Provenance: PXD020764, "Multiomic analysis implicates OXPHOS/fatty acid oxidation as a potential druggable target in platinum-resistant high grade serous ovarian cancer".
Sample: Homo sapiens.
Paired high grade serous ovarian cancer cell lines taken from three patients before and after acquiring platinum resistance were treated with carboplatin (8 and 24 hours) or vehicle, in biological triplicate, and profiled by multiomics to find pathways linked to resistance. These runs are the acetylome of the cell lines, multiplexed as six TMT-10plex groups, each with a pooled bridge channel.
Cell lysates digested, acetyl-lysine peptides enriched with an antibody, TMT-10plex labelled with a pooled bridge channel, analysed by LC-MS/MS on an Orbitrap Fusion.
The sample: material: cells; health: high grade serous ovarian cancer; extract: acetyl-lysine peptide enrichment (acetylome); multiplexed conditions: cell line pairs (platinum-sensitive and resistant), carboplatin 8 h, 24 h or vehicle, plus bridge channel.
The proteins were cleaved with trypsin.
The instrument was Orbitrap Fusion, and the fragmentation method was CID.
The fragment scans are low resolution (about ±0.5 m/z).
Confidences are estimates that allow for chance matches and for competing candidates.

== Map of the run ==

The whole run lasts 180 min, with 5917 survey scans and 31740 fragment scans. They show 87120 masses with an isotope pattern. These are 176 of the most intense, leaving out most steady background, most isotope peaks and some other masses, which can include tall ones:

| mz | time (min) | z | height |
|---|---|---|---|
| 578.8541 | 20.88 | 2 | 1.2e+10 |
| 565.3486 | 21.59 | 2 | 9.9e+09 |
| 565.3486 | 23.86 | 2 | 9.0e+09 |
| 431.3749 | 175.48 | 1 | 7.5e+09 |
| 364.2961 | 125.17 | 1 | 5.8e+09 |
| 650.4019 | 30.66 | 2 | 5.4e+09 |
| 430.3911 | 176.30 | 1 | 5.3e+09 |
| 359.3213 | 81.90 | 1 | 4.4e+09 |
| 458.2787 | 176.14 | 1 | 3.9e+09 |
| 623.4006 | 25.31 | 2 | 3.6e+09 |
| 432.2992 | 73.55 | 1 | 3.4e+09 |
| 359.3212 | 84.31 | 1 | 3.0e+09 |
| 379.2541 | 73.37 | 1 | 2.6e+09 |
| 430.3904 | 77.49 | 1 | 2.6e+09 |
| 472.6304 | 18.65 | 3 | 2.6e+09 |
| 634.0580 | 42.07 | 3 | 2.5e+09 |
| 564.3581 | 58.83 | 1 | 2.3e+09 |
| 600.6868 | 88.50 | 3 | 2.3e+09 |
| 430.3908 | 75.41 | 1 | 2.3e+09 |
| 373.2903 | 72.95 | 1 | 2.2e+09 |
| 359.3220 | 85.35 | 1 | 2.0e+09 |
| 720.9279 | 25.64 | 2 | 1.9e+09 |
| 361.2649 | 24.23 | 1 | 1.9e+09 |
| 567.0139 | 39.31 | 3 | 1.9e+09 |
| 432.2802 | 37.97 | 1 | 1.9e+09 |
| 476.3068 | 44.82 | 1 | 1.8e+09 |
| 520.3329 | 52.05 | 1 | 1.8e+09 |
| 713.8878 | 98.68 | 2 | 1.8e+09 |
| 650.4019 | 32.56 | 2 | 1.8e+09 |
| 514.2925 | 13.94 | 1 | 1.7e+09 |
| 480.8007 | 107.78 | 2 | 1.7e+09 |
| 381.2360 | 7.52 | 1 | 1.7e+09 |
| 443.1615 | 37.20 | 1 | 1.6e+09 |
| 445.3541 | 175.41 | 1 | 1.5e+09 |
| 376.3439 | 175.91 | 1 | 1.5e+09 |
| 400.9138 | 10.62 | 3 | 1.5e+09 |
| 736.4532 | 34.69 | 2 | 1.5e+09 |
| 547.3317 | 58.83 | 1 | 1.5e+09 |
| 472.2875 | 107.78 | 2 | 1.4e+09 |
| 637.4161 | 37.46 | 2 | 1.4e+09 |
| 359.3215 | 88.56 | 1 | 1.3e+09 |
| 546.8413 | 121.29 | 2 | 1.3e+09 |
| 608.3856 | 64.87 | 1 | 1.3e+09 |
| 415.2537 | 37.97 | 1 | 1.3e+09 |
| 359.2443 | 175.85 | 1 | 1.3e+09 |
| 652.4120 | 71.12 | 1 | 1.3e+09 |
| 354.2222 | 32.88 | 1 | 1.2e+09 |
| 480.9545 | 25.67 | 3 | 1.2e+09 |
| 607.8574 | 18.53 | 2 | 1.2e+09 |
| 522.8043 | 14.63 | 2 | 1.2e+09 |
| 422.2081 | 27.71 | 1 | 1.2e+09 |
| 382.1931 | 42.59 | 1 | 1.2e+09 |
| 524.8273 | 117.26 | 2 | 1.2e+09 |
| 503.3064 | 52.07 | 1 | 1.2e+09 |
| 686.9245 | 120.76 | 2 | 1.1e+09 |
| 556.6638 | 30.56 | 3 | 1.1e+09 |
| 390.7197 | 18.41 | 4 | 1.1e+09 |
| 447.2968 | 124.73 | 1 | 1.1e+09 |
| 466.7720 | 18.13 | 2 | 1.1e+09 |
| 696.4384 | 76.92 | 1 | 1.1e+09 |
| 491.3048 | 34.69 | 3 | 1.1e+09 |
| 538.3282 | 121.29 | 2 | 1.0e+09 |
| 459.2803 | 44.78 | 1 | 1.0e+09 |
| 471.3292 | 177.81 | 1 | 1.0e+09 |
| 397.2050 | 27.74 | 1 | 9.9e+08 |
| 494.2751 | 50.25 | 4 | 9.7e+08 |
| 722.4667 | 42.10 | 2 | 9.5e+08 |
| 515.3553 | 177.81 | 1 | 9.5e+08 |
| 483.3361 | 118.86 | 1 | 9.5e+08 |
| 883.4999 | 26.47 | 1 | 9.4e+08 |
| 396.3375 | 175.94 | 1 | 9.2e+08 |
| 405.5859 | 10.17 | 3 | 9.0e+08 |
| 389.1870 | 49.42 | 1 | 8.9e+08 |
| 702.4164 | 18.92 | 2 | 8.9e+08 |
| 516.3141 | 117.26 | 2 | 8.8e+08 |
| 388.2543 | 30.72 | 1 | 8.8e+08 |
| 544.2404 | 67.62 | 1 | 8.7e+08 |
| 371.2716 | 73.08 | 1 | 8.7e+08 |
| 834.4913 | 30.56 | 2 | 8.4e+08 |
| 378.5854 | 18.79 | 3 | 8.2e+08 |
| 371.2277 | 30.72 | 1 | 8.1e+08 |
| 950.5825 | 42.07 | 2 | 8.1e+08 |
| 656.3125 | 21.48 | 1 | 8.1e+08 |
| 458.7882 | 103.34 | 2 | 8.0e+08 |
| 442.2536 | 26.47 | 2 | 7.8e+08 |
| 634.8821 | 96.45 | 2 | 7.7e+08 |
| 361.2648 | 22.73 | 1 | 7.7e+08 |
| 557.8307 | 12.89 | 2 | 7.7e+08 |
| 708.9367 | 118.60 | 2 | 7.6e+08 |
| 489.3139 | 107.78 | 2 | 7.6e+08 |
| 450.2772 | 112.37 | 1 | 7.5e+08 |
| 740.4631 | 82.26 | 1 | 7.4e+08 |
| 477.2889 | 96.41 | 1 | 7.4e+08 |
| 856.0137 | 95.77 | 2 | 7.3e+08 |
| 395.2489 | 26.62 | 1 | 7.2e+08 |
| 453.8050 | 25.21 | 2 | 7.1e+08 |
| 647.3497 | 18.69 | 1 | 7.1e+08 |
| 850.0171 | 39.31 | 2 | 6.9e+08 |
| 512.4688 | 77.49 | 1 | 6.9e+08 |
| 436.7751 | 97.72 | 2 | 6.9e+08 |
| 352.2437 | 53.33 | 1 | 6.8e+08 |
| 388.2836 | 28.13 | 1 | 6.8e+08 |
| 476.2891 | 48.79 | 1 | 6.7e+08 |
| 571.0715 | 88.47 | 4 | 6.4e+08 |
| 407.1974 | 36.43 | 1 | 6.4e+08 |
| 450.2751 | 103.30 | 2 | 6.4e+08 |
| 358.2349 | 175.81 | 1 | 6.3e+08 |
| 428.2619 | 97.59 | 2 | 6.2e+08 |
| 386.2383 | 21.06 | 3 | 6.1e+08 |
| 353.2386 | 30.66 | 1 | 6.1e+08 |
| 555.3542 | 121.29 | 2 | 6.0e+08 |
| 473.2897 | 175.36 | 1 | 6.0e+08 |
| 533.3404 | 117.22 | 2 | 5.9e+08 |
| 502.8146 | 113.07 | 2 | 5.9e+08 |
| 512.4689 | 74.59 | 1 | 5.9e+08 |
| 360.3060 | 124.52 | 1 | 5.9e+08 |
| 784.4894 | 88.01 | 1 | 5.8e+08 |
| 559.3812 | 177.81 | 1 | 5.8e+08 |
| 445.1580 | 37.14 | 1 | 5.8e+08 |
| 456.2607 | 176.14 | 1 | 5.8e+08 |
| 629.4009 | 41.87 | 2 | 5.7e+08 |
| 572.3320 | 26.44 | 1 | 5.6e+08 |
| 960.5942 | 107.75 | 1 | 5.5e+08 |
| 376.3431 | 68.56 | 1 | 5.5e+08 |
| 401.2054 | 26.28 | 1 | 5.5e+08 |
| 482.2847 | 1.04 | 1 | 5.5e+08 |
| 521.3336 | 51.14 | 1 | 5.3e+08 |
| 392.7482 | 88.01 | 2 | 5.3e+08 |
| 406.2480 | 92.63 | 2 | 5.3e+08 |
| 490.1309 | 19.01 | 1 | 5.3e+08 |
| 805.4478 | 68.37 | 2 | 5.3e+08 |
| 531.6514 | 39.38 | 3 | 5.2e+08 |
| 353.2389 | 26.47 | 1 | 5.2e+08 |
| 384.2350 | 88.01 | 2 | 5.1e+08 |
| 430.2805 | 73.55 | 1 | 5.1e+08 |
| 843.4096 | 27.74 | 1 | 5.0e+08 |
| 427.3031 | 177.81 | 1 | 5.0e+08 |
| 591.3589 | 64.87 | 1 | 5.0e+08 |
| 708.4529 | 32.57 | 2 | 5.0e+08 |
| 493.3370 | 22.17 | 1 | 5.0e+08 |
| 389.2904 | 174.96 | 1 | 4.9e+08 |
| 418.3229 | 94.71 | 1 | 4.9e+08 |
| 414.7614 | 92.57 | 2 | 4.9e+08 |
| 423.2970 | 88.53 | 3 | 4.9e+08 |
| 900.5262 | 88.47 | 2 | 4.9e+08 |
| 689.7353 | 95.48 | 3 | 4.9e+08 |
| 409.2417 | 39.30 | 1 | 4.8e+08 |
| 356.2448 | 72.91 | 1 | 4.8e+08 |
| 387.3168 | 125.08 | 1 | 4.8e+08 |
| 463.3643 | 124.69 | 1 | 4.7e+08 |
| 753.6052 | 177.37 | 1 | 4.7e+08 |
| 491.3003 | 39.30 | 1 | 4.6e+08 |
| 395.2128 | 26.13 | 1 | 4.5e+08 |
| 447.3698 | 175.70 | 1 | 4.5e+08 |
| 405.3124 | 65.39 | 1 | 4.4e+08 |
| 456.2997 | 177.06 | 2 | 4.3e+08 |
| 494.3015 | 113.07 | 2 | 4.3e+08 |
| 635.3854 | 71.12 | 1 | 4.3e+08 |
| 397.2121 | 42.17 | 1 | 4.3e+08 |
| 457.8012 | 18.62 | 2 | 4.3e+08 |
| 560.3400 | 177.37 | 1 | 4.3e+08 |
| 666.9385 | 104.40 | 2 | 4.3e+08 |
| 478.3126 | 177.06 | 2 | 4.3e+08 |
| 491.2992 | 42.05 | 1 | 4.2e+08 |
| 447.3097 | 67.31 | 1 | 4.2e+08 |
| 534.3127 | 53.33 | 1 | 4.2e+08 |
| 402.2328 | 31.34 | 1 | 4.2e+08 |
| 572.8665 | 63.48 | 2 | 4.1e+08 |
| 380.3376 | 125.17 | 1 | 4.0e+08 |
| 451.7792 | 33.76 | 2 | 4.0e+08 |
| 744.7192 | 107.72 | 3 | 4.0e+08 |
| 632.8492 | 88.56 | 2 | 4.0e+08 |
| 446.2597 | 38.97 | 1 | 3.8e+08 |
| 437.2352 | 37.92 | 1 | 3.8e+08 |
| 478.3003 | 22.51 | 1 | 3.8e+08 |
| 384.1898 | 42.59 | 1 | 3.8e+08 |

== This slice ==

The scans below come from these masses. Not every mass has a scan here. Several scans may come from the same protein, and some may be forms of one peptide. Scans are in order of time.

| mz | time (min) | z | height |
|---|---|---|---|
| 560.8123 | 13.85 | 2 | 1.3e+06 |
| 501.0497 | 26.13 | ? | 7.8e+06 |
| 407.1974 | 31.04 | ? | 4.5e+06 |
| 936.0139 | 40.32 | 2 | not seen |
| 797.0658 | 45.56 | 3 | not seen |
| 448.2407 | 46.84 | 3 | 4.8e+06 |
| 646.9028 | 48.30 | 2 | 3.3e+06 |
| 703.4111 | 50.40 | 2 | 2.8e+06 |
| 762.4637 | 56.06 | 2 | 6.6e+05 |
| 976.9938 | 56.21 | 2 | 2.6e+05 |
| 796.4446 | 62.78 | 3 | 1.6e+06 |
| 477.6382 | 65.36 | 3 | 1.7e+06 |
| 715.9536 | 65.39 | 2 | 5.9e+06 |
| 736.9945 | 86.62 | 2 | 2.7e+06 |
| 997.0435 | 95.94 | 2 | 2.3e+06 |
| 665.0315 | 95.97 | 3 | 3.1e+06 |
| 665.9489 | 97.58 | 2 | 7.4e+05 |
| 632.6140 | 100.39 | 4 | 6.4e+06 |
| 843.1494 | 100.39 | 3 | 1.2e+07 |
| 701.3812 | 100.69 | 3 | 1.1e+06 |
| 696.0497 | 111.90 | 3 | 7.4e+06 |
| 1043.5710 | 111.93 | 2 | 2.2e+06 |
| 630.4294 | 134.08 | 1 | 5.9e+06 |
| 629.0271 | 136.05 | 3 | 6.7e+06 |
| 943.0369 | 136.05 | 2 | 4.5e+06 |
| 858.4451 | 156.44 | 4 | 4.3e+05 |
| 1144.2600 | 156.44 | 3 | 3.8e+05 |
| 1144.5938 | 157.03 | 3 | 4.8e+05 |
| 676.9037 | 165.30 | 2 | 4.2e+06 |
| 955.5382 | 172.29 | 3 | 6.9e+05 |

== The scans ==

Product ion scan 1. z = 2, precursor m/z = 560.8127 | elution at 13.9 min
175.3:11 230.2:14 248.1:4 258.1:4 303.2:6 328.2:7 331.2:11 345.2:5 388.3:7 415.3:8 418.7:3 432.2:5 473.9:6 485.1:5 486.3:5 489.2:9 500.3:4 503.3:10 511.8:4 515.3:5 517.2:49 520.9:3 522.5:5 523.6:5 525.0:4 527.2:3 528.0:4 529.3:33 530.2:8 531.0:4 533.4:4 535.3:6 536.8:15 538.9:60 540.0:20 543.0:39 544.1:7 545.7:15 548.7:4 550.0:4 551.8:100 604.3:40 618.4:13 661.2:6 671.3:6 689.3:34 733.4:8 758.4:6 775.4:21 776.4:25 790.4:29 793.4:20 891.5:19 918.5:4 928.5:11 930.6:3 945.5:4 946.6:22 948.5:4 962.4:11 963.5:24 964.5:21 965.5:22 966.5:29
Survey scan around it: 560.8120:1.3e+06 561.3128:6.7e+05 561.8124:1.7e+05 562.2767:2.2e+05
First choice: [TMT6plex]-TGETASK[Acetyl]R (99%)
From: AN1-type zinc finger protein 1 (ZFAND1, Q8TCF1)
Fragment annotation: y1 175.3, y2 345.2, y3 432.2, y4 503.3, y5 604.3, y6 733.4, y7 790.4, b1 331.2, b2 388.3, b3 517.2, b4 618.4, b5 689.3, b6 776.4, b7 946.6, y2-NH3 328.2, y3-NH3 415.3, y4-NH3 486.3, b5-H2O 671.3, b6-H2O 758.4, b7-H2O 928.5, a1 303.2, a3 489.2, p-H2O++ 551.8

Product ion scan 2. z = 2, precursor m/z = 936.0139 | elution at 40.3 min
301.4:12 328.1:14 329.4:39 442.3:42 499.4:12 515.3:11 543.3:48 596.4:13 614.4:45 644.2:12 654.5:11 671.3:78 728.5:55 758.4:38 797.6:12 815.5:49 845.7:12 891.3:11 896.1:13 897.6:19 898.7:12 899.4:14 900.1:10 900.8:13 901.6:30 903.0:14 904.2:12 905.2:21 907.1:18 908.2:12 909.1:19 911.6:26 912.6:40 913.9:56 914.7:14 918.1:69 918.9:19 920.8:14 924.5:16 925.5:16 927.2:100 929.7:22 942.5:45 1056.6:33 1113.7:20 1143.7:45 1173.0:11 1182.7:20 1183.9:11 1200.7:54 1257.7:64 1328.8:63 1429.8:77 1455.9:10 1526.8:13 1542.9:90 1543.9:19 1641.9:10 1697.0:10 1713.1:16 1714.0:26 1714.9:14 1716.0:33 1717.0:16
First choice: [TMT6plex]-VLTANSNPSSPSAAK[Acetyl]R (99%)
From: MRG/MORF4L-binding protein (MRGBP, Q9NV56)
Fragment annotation: y6 671.3, y7 758.4, y8 845.7, y9 942.5, y10 1056.6, y11 1143.7, y12 1257.7, y13 1328.8, y14 1429.8, y15 1542.9, b1 329.4, b2 442.3, b3 543.3, b4 614.4, b5 728.5, b6 815.5, b7 929.7, b9 1113.7, b10 1200.7, b13 1455.9, b14 1526.8, b15 1697.0, y6-NH3 654.5, y9-H2O 924.5, b4-H2O 596.4, b6-H2O 797.6, b7-H2O 911.6, b7-NH3 912.6, b10-H2O 1182.7, a1 301.4, a3 515.3, a7 901.6, p-H2O++ 927.2, b10-H2O M+1 1183.9, y15 M+1 1543.9

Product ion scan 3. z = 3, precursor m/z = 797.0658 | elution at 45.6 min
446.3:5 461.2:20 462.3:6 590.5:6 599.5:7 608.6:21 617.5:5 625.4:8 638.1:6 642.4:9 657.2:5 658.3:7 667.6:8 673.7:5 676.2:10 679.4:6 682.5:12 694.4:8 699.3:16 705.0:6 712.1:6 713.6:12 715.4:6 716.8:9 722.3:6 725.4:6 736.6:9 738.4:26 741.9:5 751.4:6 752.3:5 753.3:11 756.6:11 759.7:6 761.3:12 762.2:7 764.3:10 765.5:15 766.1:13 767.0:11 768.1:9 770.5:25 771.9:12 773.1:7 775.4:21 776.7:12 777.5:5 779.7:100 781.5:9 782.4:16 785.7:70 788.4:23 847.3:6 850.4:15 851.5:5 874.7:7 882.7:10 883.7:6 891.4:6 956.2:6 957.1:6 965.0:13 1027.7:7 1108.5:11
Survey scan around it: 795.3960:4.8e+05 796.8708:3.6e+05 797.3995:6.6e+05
First choice: [TMT6plex]-IEK[Acetyl]GVGGNNGGNGNGGGAFSQAR (99%)
From: Transcription factor Sp1 (SP1, P08047)
Fragment annotation: y4 461.2, y6 679.4, y9 850.4, y15++ 682.5, b3 642.4, b4 699.3, b13++ 713.6, b18++ 891.4, b19++ 965.0, b22++ 1108.5, y8-H2O 775.4, b5-NH3 781.5, b14-H2O++ 761.3, b14++ or a5 770.5, y4 M+1 462.3, y9 M+1 851.5

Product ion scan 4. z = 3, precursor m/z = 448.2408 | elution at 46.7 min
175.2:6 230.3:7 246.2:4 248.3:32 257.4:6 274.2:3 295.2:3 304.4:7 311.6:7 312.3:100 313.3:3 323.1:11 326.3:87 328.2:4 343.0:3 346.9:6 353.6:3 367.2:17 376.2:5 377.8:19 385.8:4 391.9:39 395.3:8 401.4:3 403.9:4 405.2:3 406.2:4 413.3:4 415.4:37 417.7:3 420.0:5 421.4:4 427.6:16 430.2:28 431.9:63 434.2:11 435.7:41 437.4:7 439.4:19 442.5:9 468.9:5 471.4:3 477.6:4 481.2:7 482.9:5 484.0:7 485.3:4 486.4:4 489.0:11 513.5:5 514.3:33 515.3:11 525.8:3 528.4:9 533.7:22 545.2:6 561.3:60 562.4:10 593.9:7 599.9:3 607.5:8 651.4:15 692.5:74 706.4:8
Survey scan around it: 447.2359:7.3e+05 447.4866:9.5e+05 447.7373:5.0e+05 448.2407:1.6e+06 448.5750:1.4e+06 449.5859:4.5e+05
First choice: [TMT6plex]-HFHMIC[Carbamidomethyl]IR (99%)
From: MRG/MORF4L-binding protein (MRGBP, Q9NV56)
Fragment annotation: y1 175.2, y4 561.3, y5 692.5, y6++ 415.4, y7++ 489.0, b1 367.2, b2 514.3, b3 651.4, b4++ 391.9, b6++ 528.4, y3-H2O 430.2, b5-H2O++ 439.4, b3++ or y7+++ 326.3, p-H2O+++ 442.5, b2 M+1 515.3, y4 M+1 562.4

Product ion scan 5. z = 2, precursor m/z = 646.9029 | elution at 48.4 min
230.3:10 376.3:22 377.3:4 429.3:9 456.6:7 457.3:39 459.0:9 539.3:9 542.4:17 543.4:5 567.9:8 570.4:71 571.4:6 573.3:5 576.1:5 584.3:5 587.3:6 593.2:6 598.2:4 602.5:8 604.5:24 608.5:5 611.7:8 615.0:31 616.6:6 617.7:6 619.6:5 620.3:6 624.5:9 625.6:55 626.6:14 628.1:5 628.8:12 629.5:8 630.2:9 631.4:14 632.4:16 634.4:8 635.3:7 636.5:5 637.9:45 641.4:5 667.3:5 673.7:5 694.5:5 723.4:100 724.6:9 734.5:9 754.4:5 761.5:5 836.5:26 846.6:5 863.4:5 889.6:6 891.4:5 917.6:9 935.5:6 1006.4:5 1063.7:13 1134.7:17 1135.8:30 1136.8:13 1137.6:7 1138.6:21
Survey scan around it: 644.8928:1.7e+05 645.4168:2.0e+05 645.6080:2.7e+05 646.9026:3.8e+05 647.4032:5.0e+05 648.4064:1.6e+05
First choice: [TMT6plex]-GK[Acetyl]LPSYK[TMT6plex] (99%)
From: Cleavage stimulation factor subunit 3 (CSTF3, Q12996)
Fragment annotation: y1 376.3, y2 539.3, y4 723.4, y5 836.5, b2 457.3, b3 570.4, b4 667.3, b5 754.4, b6 917.6, a2 429.3, a3 542.4, a6 889.6, p-H2O++ 637.9, y1 M+1 377.3, b3 M+1 571.4, y4 M+1 724.6

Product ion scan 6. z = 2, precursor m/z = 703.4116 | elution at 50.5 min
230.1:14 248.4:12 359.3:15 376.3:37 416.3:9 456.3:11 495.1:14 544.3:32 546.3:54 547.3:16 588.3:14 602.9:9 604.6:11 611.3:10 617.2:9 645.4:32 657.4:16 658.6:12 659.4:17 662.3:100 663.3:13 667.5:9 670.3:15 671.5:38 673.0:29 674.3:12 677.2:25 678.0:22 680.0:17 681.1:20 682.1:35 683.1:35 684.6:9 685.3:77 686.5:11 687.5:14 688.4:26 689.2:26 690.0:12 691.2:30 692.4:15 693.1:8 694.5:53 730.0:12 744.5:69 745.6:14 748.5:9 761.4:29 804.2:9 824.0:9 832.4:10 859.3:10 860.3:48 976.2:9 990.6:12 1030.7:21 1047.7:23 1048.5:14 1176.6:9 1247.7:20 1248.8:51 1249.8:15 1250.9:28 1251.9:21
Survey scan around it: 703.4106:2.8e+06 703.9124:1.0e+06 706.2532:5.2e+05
First choice: [TMT6plex]-EGMDVVK[Acetyl]K[TMT6plex] (99%)
From: Peptidyl-prolyl cis-trans isomerase F, mitochondrial (PPIF, P30405)
Fragment annotation: y1 376.3, y2 546.3, y3 645.4, y4 744.5, y6 990.6, y7 1047.7, b1 359.3, b2 416.3, b4 662.3, b5 761.4, b6 860.3, b7 1030.7, p-H2O++ 694.5, b4 M+1 663.3, y4 M+1 745.6

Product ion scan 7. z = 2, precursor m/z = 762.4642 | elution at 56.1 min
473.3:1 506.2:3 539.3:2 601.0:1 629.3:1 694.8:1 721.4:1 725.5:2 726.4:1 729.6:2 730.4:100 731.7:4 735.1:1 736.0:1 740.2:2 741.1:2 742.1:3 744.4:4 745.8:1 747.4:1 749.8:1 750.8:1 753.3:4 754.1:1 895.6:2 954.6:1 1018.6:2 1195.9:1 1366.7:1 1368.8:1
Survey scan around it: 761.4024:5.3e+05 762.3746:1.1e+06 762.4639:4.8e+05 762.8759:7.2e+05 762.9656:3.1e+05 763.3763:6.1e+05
First choice: [TMT6plex]-VSNVK[Acetyl]SVYK[TMT6plex] (90%)
From: DNA replication licensing factor MCM4 (MCM4, P33991)
Fragment annotation: y4 725.5, p-H2O++ 753.3, y4 M+1 726.4

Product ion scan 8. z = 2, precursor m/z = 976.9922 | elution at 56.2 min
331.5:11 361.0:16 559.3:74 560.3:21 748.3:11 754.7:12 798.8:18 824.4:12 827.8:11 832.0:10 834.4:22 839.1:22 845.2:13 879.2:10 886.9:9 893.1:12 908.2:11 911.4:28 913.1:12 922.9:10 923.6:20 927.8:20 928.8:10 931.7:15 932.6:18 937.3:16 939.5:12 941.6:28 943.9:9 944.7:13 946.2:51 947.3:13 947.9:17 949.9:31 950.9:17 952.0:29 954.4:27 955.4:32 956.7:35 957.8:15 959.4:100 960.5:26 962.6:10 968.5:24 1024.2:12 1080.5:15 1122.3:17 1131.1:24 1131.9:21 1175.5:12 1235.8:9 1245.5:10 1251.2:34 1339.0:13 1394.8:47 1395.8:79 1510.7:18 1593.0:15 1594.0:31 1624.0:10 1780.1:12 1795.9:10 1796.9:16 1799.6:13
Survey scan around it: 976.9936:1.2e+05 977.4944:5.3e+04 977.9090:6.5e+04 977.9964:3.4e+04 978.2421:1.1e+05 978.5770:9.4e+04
First choice: [TMT6plex]-TIDGSK[Acetyl]TC[Carbamidomethyl]TIEDVSR (90%)
From: E3 ubiquitin-protein ligase UHRF2 (UHRF2, Q96PU4)
Fragment annotation: y3 361.0, y9 1080.5, y12 1394.8, b3 559.3, b9 1235.8, b3 M+1 560.3

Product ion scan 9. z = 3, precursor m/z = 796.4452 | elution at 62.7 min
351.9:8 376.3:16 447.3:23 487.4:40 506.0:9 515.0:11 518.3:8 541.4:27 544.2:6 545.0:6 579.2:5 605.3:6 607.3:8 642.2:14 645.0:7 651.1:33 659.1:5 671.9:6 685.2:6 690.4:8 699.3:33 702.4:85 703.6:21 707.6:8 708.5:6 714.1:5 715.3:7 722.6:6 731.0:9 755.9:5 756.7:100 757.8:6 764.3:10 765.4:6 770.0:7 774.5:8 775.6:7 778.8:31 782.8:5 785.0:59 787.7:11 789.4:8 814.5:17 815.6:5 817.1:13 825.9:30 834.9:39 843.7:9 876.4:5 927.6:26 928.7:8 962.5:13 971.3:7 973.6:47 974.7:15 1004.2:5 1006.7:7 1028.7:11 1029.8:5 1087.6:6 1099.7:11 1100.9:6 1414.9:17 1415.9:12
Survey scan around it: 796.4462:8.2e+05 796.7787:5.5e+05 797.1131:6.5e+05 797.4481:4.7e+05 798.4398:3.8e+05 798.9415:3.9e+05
First choice: [TMT6plex]-VTDK[Acetyl]VLTANSNPSSPSAAK[TMT6plex] (99%)
From: MRG/MORF4L-binding protein (MRGBP, Q9NV56)
Fragment annotation: y1 376.3, y2 447.3, y3 518.3, y4 605.3, y5 702.4, y5++ 351.9, y6 789.4, y7 876.4, y8 973.6, y8++ 487.4, y9 1087.6, y9++ 544.2, y11++ 645.0, y13++ 731.0, y14++ 787.7, b5 814.5, b6 927.6, b7 1028.7, b7++ 515.0, b8 1099.7, b10++ 651.1, b11 1414.9, b12++ 756.7, b14++ 843.7, b18++ 1006.7, b7-H2O++ 506.0, b10-H2O++ 642.2, y5 M+1 703.6, b5 M+1 815.6, b6 M+1 928.7, y8 M+1 974.7, b7 M+1 1029.8, b8 M+1 1100.9, b11 M+1 1415.9

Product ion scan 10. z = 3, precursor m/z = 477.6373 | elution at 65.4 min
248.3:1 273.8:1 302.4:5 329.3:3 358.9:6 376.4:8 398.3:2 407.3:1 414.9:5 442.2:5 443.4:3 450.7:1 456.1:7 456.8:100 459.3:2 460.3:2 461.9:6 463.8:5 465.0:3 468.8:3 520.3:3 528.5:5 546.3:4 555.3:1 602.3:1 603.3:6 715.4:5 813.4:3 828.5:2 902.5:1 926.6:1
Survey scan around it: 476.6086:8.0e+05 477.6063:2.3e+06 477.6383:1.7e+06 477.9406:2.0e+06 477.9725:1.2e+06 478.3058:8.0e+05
First choice: [TMT6plex]-EVGSIIGK[Acetyl]K[TMT6plex] (99%)
From: Poly(rC)-binding protein 1 (PCBP1, Q15365) (or a close relative)
Fragment annotation: y1 376.4, y2 546.3, y3 603.3, b4 602.3, b5 715.4, b6 828.5, b6++ 414.9

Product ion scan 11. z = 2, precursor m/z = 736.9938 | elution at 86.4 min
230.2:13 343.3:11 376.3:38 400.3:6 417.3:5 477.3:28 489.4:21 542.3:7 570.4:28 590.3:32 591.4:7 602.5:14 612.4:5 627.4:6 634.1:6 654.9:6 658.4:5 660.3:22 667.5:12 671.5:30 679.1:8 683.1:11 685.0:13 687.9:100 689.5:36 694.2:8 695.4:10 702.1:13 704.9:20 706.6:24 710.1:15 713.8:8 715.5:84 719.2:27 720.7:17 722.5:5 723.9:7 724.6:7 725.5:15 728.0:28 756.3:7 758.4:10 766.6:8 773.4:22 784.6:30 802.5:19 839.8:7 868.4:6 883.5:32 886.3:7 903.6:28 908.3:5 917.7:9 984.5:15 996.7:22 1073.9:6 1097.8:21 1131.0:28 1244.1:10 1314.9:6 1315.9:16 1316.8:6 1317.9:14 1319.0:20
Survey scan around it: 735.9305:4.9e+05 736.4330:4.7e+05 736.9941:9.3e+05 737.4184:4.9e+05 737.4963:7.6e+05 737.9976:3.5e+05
First choice: [TMT6plex]-LGK[Acetyl]TIVITK[TMT6plex] (99%)
From: Zinc finger matrin-type protein 2 (ZMAT2, Q96NC0)
Fragment annotation: y1 376.3, y2 477.3, y3 590.3, y4 689.5, y5 802.5, y6 903.6, b1 343.3, b2 400.3, b3 570.4, b4 671.5, b5 784.6, b6 883.5, b7 996.7, b8 1097.8, b5-H2O 766.6, a3 542.3, p-H2O++ 728.0, y3 M+1 591.4

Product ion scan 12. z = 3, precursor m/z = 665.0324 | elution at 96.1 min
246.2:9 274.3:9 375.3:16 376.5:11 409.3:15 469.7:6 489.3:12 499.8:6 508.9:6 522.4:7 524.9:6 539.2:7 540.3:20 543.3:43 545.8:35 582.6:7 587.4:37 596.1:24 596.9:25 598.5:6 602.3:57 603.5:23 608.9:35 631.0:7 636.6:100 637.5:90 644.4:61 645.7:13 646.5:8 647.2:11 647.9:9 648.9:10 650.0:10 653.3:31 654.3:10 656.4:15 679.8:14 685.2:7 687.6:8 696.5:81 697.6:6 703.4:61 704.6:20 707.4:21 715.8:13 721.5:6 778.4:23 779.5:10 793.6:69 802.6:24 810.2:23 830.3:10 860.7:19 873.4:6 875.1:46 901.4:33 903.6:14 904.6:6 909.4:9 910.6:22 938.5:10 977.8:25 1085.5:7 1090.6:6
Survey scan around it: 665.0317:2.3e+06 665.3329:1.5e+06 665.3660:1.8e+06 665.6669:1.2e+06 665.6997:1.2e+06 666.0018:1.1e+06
First choice: [TMT6plex]-ALADDDFLTVTGK[Acetyl]TVR (99%)
From: DNA replication licensing factor MCM4 (MCM4, P33991)
Fragment annotation: y2 274.3, y3 375.3, y5 602.3, y6 703.4, y7 802.6, y8 903.6, y9++ 508.9, b6 830.3, b8 1090.6, b8++ 545.8, b11++ 696.5, b13++ 810.2, b14++ 860.7, y9-H2O++ 499.8, y11-H2O++ 631.0, b9-H2O++ 587.4, y5 M+1 603.5, y6 M+1 704.6, y8 M+1 904.6

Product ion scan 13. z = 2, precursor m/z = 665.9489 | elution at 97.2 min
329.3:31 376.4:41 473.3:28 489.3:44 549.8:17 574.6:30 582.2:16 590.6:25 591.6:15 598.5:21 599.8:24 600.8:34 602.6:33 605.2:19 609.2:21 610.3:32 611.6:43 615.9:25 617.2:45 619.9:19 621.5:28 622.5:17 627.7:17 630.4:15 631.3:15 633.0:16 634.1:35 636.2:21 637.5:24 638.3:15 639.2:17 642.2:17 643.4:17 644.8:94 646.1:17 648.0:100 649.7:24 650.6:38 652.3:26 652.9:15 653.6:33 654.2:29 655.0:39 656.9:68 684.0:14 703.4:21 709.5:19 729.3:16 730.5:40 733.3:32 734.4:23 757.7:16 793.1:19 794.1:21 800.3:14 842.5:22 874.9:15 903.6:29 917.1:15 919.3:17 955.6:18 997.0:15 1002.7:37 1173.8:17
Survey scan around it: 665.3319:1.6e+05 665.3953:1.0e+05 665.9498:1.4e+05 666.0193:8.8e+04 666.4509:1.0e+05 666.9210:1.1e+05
First choice: [TMT6plex]-VVK[Acetyl]MILK[TMT6plex] (99%)
From: Cullin-associated NEDD8-dissociated protein 1 (CAND1, Q86VP6)
Fragment annotation: y1 376.4, y2 489.3, y3 602.6, y4 733.3, y5 903.6, y6 1002.7, b1 329.3, b3 598.5, b4 729.3, b5 842.5, b6 955.6, p-H2O++ 656.9

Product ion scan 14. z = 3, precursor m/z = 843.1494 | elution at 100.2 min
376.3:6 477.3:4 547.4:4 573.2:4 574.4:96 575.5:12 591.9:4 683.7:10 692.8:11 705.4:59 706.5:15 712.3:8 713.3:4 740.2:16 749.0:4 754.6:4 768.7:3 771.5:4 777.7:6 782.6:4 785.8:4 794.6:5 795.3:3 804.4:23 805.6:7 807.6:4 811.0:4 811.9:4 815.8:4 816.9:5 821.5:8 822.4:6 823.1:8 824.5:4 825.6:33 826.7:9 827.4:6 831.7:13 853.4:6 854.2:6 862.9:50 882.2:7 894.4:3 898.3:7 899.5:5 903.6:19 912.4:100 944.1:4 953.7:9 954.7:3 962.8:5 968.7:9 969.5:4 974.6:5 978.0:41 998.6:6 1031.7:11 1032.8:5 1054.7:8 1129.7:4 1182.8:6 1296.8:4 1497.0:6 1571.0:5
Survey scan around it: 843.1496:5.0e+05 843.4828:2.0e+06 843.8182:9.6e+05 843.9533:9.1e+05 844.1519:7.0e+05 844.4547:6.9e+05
First choice: [TMT6plex]-ASPNLIGATGANSLGK[Acetyl]VMPTK[TMT6plex] (99%)
From: Myocyte-specific enhancer factor 2A (MEF2A, Q02078)
Fragment annotation: y1 376.3, y2 477.3, y3 574.4, y4 705.4, y5 804.4, y6 974.6, y7 1031.7, b5 712.3, b6 825.6, b8 953.7, b9 1054.7, b11 1182.8, b11++ 591.9, b12 1296.8, b13++ 692.8, b14 1497.0, b14++ 749.0, b15++ 777.7, b16++ 862.9, b17++ 912.4, b18++ 978.0, b6-H2O 807.6, b10-H2O++ 547.4, b13-H2O++ 683.7, b14-H2O++ 740.2, b18-H2O++ 968.7, y3 M+1 575.5, y4 M+1 706.5, b5 M+1 713.3, y5 M+1 805.6, b6 M+1 826.7, b8 M+1 954.7, y7 M+1 1032.8

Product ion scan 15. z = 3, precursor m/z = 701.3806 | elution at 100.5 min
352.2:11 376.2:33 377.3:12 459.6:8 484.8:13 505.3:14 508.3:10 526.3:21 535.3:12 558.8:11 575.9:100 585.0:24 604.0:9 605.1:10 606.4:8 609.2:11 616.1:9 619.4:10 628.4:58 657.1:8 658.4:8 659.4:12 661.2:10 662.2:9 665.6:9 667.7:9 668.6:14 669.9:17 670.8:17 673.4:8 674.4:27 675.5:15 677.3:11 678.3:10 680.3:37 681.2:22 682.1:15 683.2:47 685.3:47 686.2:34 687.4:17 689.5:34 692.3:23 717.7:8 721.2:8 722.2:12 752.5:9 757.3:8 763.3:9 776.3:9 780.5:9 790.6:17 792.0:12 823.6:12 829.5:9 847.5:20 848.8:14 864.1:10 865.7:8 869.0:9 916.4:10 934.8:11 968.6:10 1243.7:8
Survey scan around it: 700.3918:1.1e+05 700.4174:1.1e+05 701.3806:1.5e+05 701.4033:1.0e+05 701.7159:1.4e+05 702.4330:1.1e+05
First choice: [TMT6plex]-TLMM[Oxidation]FVTVSGSPTEK[TMT6plex] (50%) / [TMT6plex]-TLM[Oxidation]MFVTVSGSPTEK[TMT6plex] (45%)
The site of the modification is ambiguous.
From: LRP chaperone MESD (MESD, Q14696)
Fragment annotation (first sequence): y1 376.2, y2 505.3, y6 847.5, b4 722.2, b6 968.6, b7++ 535.3, b8++ 585.0, b9++ 628.4, b10++ 657.1, b14++ 864.1, b8-H2O++ 575.9, y5 or b13-H2O++ 790.6

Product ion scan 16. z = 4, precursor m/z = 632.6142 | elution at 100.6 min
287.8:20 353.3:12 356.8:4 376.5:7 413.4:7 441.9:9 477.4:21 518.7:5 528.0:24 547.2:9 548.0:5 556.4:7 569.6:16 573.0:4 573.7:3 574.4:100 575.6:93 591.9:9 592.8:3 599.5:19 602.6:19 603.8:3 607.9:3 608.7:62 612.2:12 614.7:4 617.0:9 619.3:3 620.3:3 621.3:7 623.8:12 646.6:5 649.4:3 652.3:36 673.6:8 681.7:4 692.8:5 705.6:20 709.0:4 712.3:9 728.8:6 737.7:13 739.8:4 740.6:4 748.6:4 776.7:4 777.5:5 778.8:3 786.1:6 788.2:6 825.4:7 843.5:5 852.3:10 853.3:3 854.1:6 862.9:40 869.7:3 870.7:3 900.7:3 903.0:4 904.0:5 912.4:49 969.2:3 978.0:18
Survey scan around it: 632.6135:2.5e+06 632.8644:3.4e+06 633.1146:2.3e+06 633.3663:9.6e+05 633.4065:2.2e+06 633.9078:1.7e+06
Same neutral mass as scan 14, in a different charge state and at about the same time. The peaks in common include that scan's b11++, b16++, b17++, b18++, y1, y2, y3 and y4.
First choice: [TMT6plex]-ASPNLIGATGANSLGK[Acetyl]VMPTK[TMT6plex] (99%)
From: Myocyte-specific enhancer factor 2A (MEF2A, Q02078)
Fragment annotation: y1 376.5, y2 477.4, y3 574.4, y3++ 287.8, y4 705.6, y4++ 353.3, y10++ 673.6, y11++ 709.0, y12++ 737.7, y13++ 788.2, y15++ 852.3, b4 599.5, b7++ 441.9, b9++ 528.0, b11++ 591.9, b16++ 862.9, b17++ 912.4, b18++ 978.0

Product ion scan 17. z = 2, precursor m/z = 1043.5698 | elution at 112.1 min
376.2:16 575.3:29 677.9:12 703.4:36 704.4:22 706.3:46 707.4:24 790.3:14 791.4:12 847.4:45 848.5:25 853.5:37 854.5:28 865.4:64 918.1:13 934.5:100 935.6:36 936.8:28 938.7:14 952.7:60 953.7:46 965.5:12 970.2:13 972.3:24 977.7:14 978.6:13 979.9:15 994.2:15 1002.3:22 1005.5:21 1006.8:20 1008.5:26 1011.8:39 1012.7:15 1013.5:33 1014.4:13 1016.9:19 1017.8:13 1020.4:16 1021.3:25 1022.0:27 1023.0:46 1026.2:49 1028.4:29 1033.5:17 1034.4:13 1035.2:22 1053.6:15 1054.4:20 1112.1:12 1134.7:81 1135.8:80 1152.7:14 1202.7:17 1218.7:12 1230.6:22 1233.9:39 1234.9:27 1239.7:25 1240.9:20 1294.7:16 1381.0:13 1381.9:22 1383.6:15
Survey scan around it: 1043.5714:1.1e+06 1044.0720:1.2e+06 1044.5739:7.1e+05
First choice: [TMT6plex]-TLMMFVTVSGSPTEK[TMT6plex] (99%)
From: LRP chaperone MESD (MESD, Q14696)
Fragment annotation: y1 376.2, y4 703.4, y5 790.3, y6 847.4, y7 934.5, y8 1033.5, y9 1134.7, y10 1233.9, y11 1381.0, b3 575.3, b4 706.3, b5 853.5, b6 952.7, b7 1053.6, b8 1152.7, b9 1239.7, b11 1383.6, b4 M+1 707.4, y6 M+1 848.5, y7 M+1 935.6, b6 M+1 953.7, y8 M+1 1034.4, y10 M+1 1234.9

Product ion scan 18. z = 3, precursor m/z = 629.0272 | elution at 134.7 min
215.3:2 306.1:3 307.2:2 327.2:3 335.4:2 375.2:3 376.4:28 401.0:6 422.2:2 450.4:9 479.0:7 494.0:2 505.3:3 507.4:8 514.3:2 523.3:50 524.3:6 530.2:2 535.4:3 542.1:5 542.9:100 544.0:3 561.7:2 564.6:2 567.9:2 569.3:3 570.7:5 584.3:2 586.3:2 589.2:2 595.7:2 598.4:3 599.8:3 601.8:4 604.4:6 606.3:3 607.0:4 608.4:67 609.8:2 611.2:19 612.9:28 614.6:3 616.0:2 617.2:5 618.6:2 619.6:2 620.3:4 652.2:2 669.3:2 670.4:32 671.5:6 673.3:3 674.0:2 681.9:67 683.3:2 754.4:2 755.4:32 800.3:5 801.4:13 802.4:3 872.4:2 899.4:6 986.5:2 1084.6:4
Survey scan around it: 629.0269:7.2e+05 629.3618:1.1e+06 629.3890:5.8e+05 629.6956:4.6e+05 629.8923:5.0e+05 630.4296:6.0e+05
First choice: [TMT6plex]-TDGALLVNAMFFK[TMT6plex] (90%)
From: Serpin H1 (SERPINH1, P50454)
Fragment annotation: y1 376.4, y2 523.3, y3 670.4, y4 801.4, y5 872.4, y6 986.5, b6 800.3, b7 899.4, b7++ 450.4, b8++ 507.4, b9 1084.6, b9++ 542.9, b10++ 608.4, b11++ 681.9, b12++ 755.4, y2-H2O 505.3, b5-H2O 669.3, y2 M+1 524.3, y3 M+1 671.5, y4 M+1 802.4

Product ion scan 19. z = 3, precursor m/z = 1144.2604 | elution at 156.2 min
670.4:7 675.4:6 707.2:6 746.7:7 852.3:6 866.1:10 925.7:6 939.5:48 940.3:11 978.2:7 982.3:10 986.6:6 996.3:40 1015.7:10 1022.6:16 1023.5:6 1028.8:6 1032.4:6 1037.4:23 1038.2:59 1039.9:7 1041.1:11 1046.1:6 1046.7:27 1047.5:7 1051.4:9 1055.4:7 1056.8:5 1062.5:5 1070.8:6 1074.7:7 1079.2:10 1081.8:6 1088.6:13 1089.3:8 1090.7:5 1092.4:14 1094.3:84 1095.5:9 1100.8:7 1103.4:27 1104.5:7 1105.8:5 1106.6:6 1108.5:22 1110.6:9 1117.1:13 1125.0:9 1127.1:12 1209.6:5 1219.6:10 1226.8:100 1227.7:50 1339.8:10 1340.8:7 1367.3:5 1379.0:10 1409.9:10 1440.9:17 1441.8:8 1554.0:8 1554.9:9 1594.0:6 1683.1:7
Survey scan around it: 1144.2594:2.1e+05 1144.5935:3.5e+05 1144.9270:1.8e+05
First choice: [TMT6plex]-GYWASLDASTQTTHELTIPNNLIGC[Carbamidomethyl]IIGR (90%)
From: Poly(rC)-binding protein 1 (PCBP1, Q15365)
Fragment annotation: y6 675.4, y9 1015.7, y11 1226.8, y12 1339.8, y12++ 670.4, y13 1440.9, y14 1554.0, y15 1683.1, b7 1022.6, b11 1409.9, b15++ 939.5, b16++ 996.3, b17++ 1046.7, b18++ 1103.4, b23++ 1379.0, b14-H2O++ 866.1, b18-H2O++ 1094.3, b7 M+1 1023.5, y11 M+1 1227.7, y12 M+1 1340.8, y13 M+1 1441.8, y14 M+1 1554.9

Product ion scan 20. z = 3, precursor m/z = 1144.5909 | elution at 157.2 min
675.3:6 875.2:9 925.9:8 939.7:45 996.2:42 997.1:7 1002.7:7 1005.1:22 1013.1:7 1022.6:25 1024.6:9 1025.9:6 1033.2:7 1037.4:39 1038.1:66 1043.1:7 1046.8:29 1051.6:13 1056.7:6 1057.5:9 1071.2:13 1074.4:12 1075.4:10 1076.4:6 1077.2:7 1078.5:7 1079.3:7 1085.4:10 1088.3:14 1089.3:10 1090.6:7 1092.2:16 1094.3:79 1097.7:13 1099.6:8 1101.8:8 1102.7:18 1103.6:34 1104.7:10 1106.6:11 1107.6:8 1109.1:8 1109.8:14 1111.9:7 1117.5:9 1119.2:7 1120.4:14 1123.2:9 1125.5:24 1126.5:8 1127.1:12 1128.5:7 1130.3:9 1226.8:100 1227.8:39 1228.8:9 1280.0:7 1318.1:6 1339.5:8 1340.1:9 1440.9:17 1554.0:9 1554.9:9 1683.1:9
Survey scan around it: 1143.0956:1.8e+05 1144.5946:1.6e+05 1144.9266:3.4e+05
First choice: [TMT6plex]-GYWASLDASTQTTHELTIPNNLIGC[Carbamidomethyl]IIGR via the M+1 peak (15%) / [TMT6plex]-GYWASLDASTQ[Deamidated]TTHELTIPNNLIGC[Carbamidomethyl]IIGR (15%) / another sequence or form (70%)
From: Poly(rC)-binding protein 1 (PCBP1, Q15365), if the peptide is right
Fragment annotation (first sequence): y6 675.3, y11 1226.8, y12 1340.1, y13 1440.9, y14 1554.0, y15 1683.1, b7 1022.6, b14++ 875.2, b15++ 939.7, b16++ 996.2, b17++ 1046.8, y18-H2O++ 1002.7, b18-H2O++ 1094.3, y11 M+1 1227.8, y14 M+1 1554.9

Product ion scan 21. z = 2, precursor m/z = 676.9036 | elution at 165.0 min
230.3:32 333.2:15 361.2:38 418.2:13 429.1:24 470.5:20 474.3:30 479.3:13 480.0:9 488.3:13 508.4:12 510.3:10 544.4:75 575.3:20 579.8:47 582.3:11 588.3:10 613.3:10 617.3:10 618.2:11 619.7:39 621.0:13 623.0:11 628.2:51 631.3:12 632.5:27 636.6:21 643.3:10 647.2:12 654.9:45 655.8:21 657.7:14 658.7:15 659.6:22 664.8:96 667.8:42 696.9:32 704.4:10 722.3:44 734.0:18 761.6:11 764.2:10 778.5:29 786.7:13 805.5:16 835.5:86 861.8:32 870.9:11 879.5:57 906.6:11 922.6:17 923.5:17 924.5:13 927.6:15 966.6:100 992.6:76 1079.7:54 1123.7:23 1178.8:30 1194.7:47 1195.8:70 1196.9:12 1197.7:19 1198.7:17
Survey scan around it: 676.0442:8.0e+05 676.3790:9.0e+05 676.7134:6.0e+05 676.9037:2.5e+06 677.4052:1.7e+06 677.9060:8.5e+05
First choice: [TMT6plex]-MLTFLMLVR (99%)
From: Cullin-associated NEDD8-dissociated protein 1 (CAND1, Q86VP6)
Fragment annotation: y5 631.3, y6 778.5, y7 879.5, y8 992.6, b1 361.2, b2 474.3, b3 575.3, b4 722.3, b5 835.5, b6 966.6, b7 1079.7, b8 1178.8, b4-H2O 704.4, a1 333.2, p-H2O++ 667.8

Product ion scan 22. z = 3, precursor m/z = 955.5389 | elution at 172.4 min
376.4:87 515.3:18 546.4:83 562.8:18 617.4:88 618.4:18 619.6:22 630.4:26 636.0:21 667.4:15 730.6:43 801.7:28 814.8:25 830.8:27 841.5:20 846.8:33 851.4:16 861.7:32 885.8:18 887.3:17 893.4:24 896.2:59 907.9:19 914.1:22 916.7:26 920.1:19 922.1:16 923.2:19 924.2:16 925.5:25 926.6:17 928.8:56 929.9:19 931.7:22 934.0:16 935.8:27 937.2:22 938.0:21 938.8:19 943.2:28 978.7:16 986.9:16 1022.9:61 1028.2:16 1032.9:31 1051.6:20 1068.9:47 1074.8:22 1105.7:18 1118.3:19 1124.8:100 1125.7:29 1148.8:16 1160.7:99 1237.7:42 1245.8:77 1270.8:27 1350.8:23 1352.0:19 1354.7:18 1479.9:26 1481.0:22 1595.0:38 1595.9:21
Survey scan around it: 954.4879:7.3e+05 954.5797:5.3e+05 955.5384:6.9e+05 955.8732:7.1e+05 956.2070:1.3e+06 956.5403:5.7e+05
First choice: [TMT6plex]-WVDPNSPVLLEDPVLC[Carbamidomethyl]ALAK[Acetyl]K[TMT6plex] (99%)
From: Aldo-keto reductase family 1 member C3 (AKR1C3, P42330) (or a close relative)
Fragment annotation: y1 376.4, y2 546.4, y3 617.4, y4 730.6, y5 801.7, y7 1074.8, y9 1270.8, y9++ 636.0, y12++ 814.8, y18++ 1118.3, b2 515.3, b3 630.4, b5 841.5, b6 928.8, b9 1237.7, b10 1350.8, b11 1479.9, b12 1595.0, b13++ 846.8, b14++ 896.2, b16++ 1032.9, b14-H2O++ 887.3, b18++ or b8 1124.8, y3 M+1 618.4, b6 M+1 929.9, b10 M+1 1352.0, b11 M+1 1481.0, b12 M+1 1595.9

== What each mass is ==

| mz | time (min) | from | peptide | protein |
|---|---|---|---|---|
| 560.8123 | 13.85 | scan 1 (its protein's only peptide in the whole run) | [TMT6plex]-TGETASK[Acetyl]R | ZFAND1 (rests on one peptide) |
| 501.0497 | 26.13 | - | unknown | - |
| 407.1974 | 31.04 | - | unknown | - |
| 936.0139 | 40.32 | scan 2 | [TMT6plex]-VLTANSNPSSPSAAK[Acetyl]R | MRGBP |
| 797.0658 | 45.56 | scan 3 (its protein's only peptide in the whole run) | [TMT6plex]-IEK[Acetyl]GVGGNNGGNGNGGGAFSQAR | SP1 (rests on one peptide) |
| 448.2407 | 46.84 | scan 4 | [TMT6plex]-HFHMIC[Carbamidomethyl]IR | MRGBP |
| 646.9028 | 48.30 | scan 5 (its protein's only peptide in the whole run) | [TMT6plex]-GK[Acetyl]LPSYK[TMT6plex] | CSTF3 (rests on one peptide) |
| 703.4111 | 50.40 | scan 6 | [TMT6plex]-EGMDVVK[Acetyl]K[TMT6plex] | PPIF |
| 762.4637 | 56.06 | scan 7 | [TMT6plex]-VSNVK[Acetyl]SVYK[TMT6plex] | MCM4 |
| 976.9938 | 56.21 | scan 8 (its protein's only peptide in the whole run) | [TMT6plex]-TIDGSK[Acetyl]TC[Carbamidomethyl]TIEDVSR | UHRF2 (rests on one peptide) |
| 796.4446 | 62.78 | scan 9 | [TMT6plex]-VTDK[Acetyl]VLTANSNPSSPSAAK[TMT6plex] | MRGBP |
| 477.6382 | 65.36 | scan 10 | [TMT6plex]-EVGSIIGK[Acetyl]K[TMT6plex] | PCBP1 (or a close relative) |
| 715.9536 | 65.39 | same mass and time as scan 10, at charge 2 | [TMT6plex]-EVGSIIGK[Acetyl]K[TMT6plex] | PCBP1 (or a close relative) |
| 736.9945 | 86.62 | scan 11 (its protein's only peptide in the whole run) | [TMT6plex]-LGK[Acetyl]TIVITK[TMT6plex] | ZMAT2 (rests on one peptide) |
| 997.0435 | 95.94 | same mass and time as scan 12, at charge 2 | [TMT6plex]-ALADDDFLTVTGK[Acetyl]TVR | MCM4 |
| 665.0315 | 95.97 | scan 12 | [TMT6plex]-ALADDDFLTVTGK[Acetyl]TVR | MCM4 |
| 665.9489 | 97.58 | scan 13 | [TMT6plex]-VVK[Acetyl]MILK[TMT6plex] | CAND1 |
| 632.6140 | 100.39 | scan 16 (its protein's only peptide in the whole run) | [TMT6plex]-ASPNLIGATGANSLGK[Acetyl]VMPTK[TMT6plex] | MEF2A (rests on one peptide) |
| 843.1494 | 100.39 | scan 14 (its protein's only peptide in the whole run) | [TMT6plex]-ASPNLIGATGANSLGK[Acetyl]VMPTK[TMT6plex] | MEF2A (rests on one peptide) |
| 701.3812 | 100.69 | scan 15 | [TMT6plex]-TLMM[Oxidation]FVTVSGSPTEK[TMT6plex] (site uncertain) | MESD |
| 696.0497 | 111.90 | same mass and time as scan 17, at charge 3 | [TMT6plex]-TLMMFVTVSGSPTEK[TMT6plex] | MESD |
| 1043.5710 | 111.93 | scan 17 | [TMT6plex]-TLMMFVTVSGSPTEK[TMT6plex] | MESD |
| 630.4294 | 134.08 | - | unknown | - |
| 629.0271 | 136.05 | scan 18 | [TMT6plex]-TDGALLVNAMFFK[TMT6plex] | SERPINH1 |
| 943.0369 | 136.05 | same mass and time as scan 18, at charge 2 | [TMT6plex]-TDGALLVNAMFFK[TMT6plex] | SERPINH1 |
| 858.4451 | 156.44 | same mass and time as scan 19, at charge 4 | [TMT6plex]-GYWASLDASTQTTHELTIPNNLIGC[Carbamidomethyl]IIGR | PCBP1 |
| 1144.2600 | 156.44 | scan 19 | [TMT6plex]-GYWASLDASTQTTHELTIPNNLIGC[Carbamidomethyl]IIGR | PCBP1 |
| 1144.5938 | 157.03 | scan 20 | [TMT6plex]-GYWASLDASTQTTHELTIPNNLIGC[Carbamidomethyl]IIGR via the M+1 peak (only a guess) | PCBP1, if the peptide is right |
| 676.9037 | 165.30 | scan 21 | [TMT6plex]-MLTFLMLVR | CAND1 |
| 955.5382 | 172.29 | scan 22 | [TMT6plex]-WVDPNSPVLLEDPVLC[Carbamidomethyl]ALAK[Acetyl]K[TMT6plex] | AKR1C3 (or a close relative) |

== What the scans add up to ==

- Scans 2, 4 and 9: 3 peptides of MRG/MORF4L-binding protein (MRGBP, Q9NV56). These scans cover residues 54-61 and 182-201 of its 204 residues.
- Scans 7 and 12: 2 peptides of DNA replication licensing factor MCM4 (MCM4, P33991). These scans cover residues 405-413 and 846-861 of its 863 residues.
- Scans 10 and 19: 2 peptides of Poly(rC)-binding protein 1 (PCBP1, Q15365). These scans cover residues 24-32 and 269-297 of its 356 residues. 1 of the peptides could also come from a close relative. Scan 20 may belong here too.
- Scans 13 and 21: 2 peptides of Cullin-associated NEDD8-dissociated protein 1 (CAND1, Q86VP6). These scans cover residues 49-55 and 1121-1129 of its 1230 residues.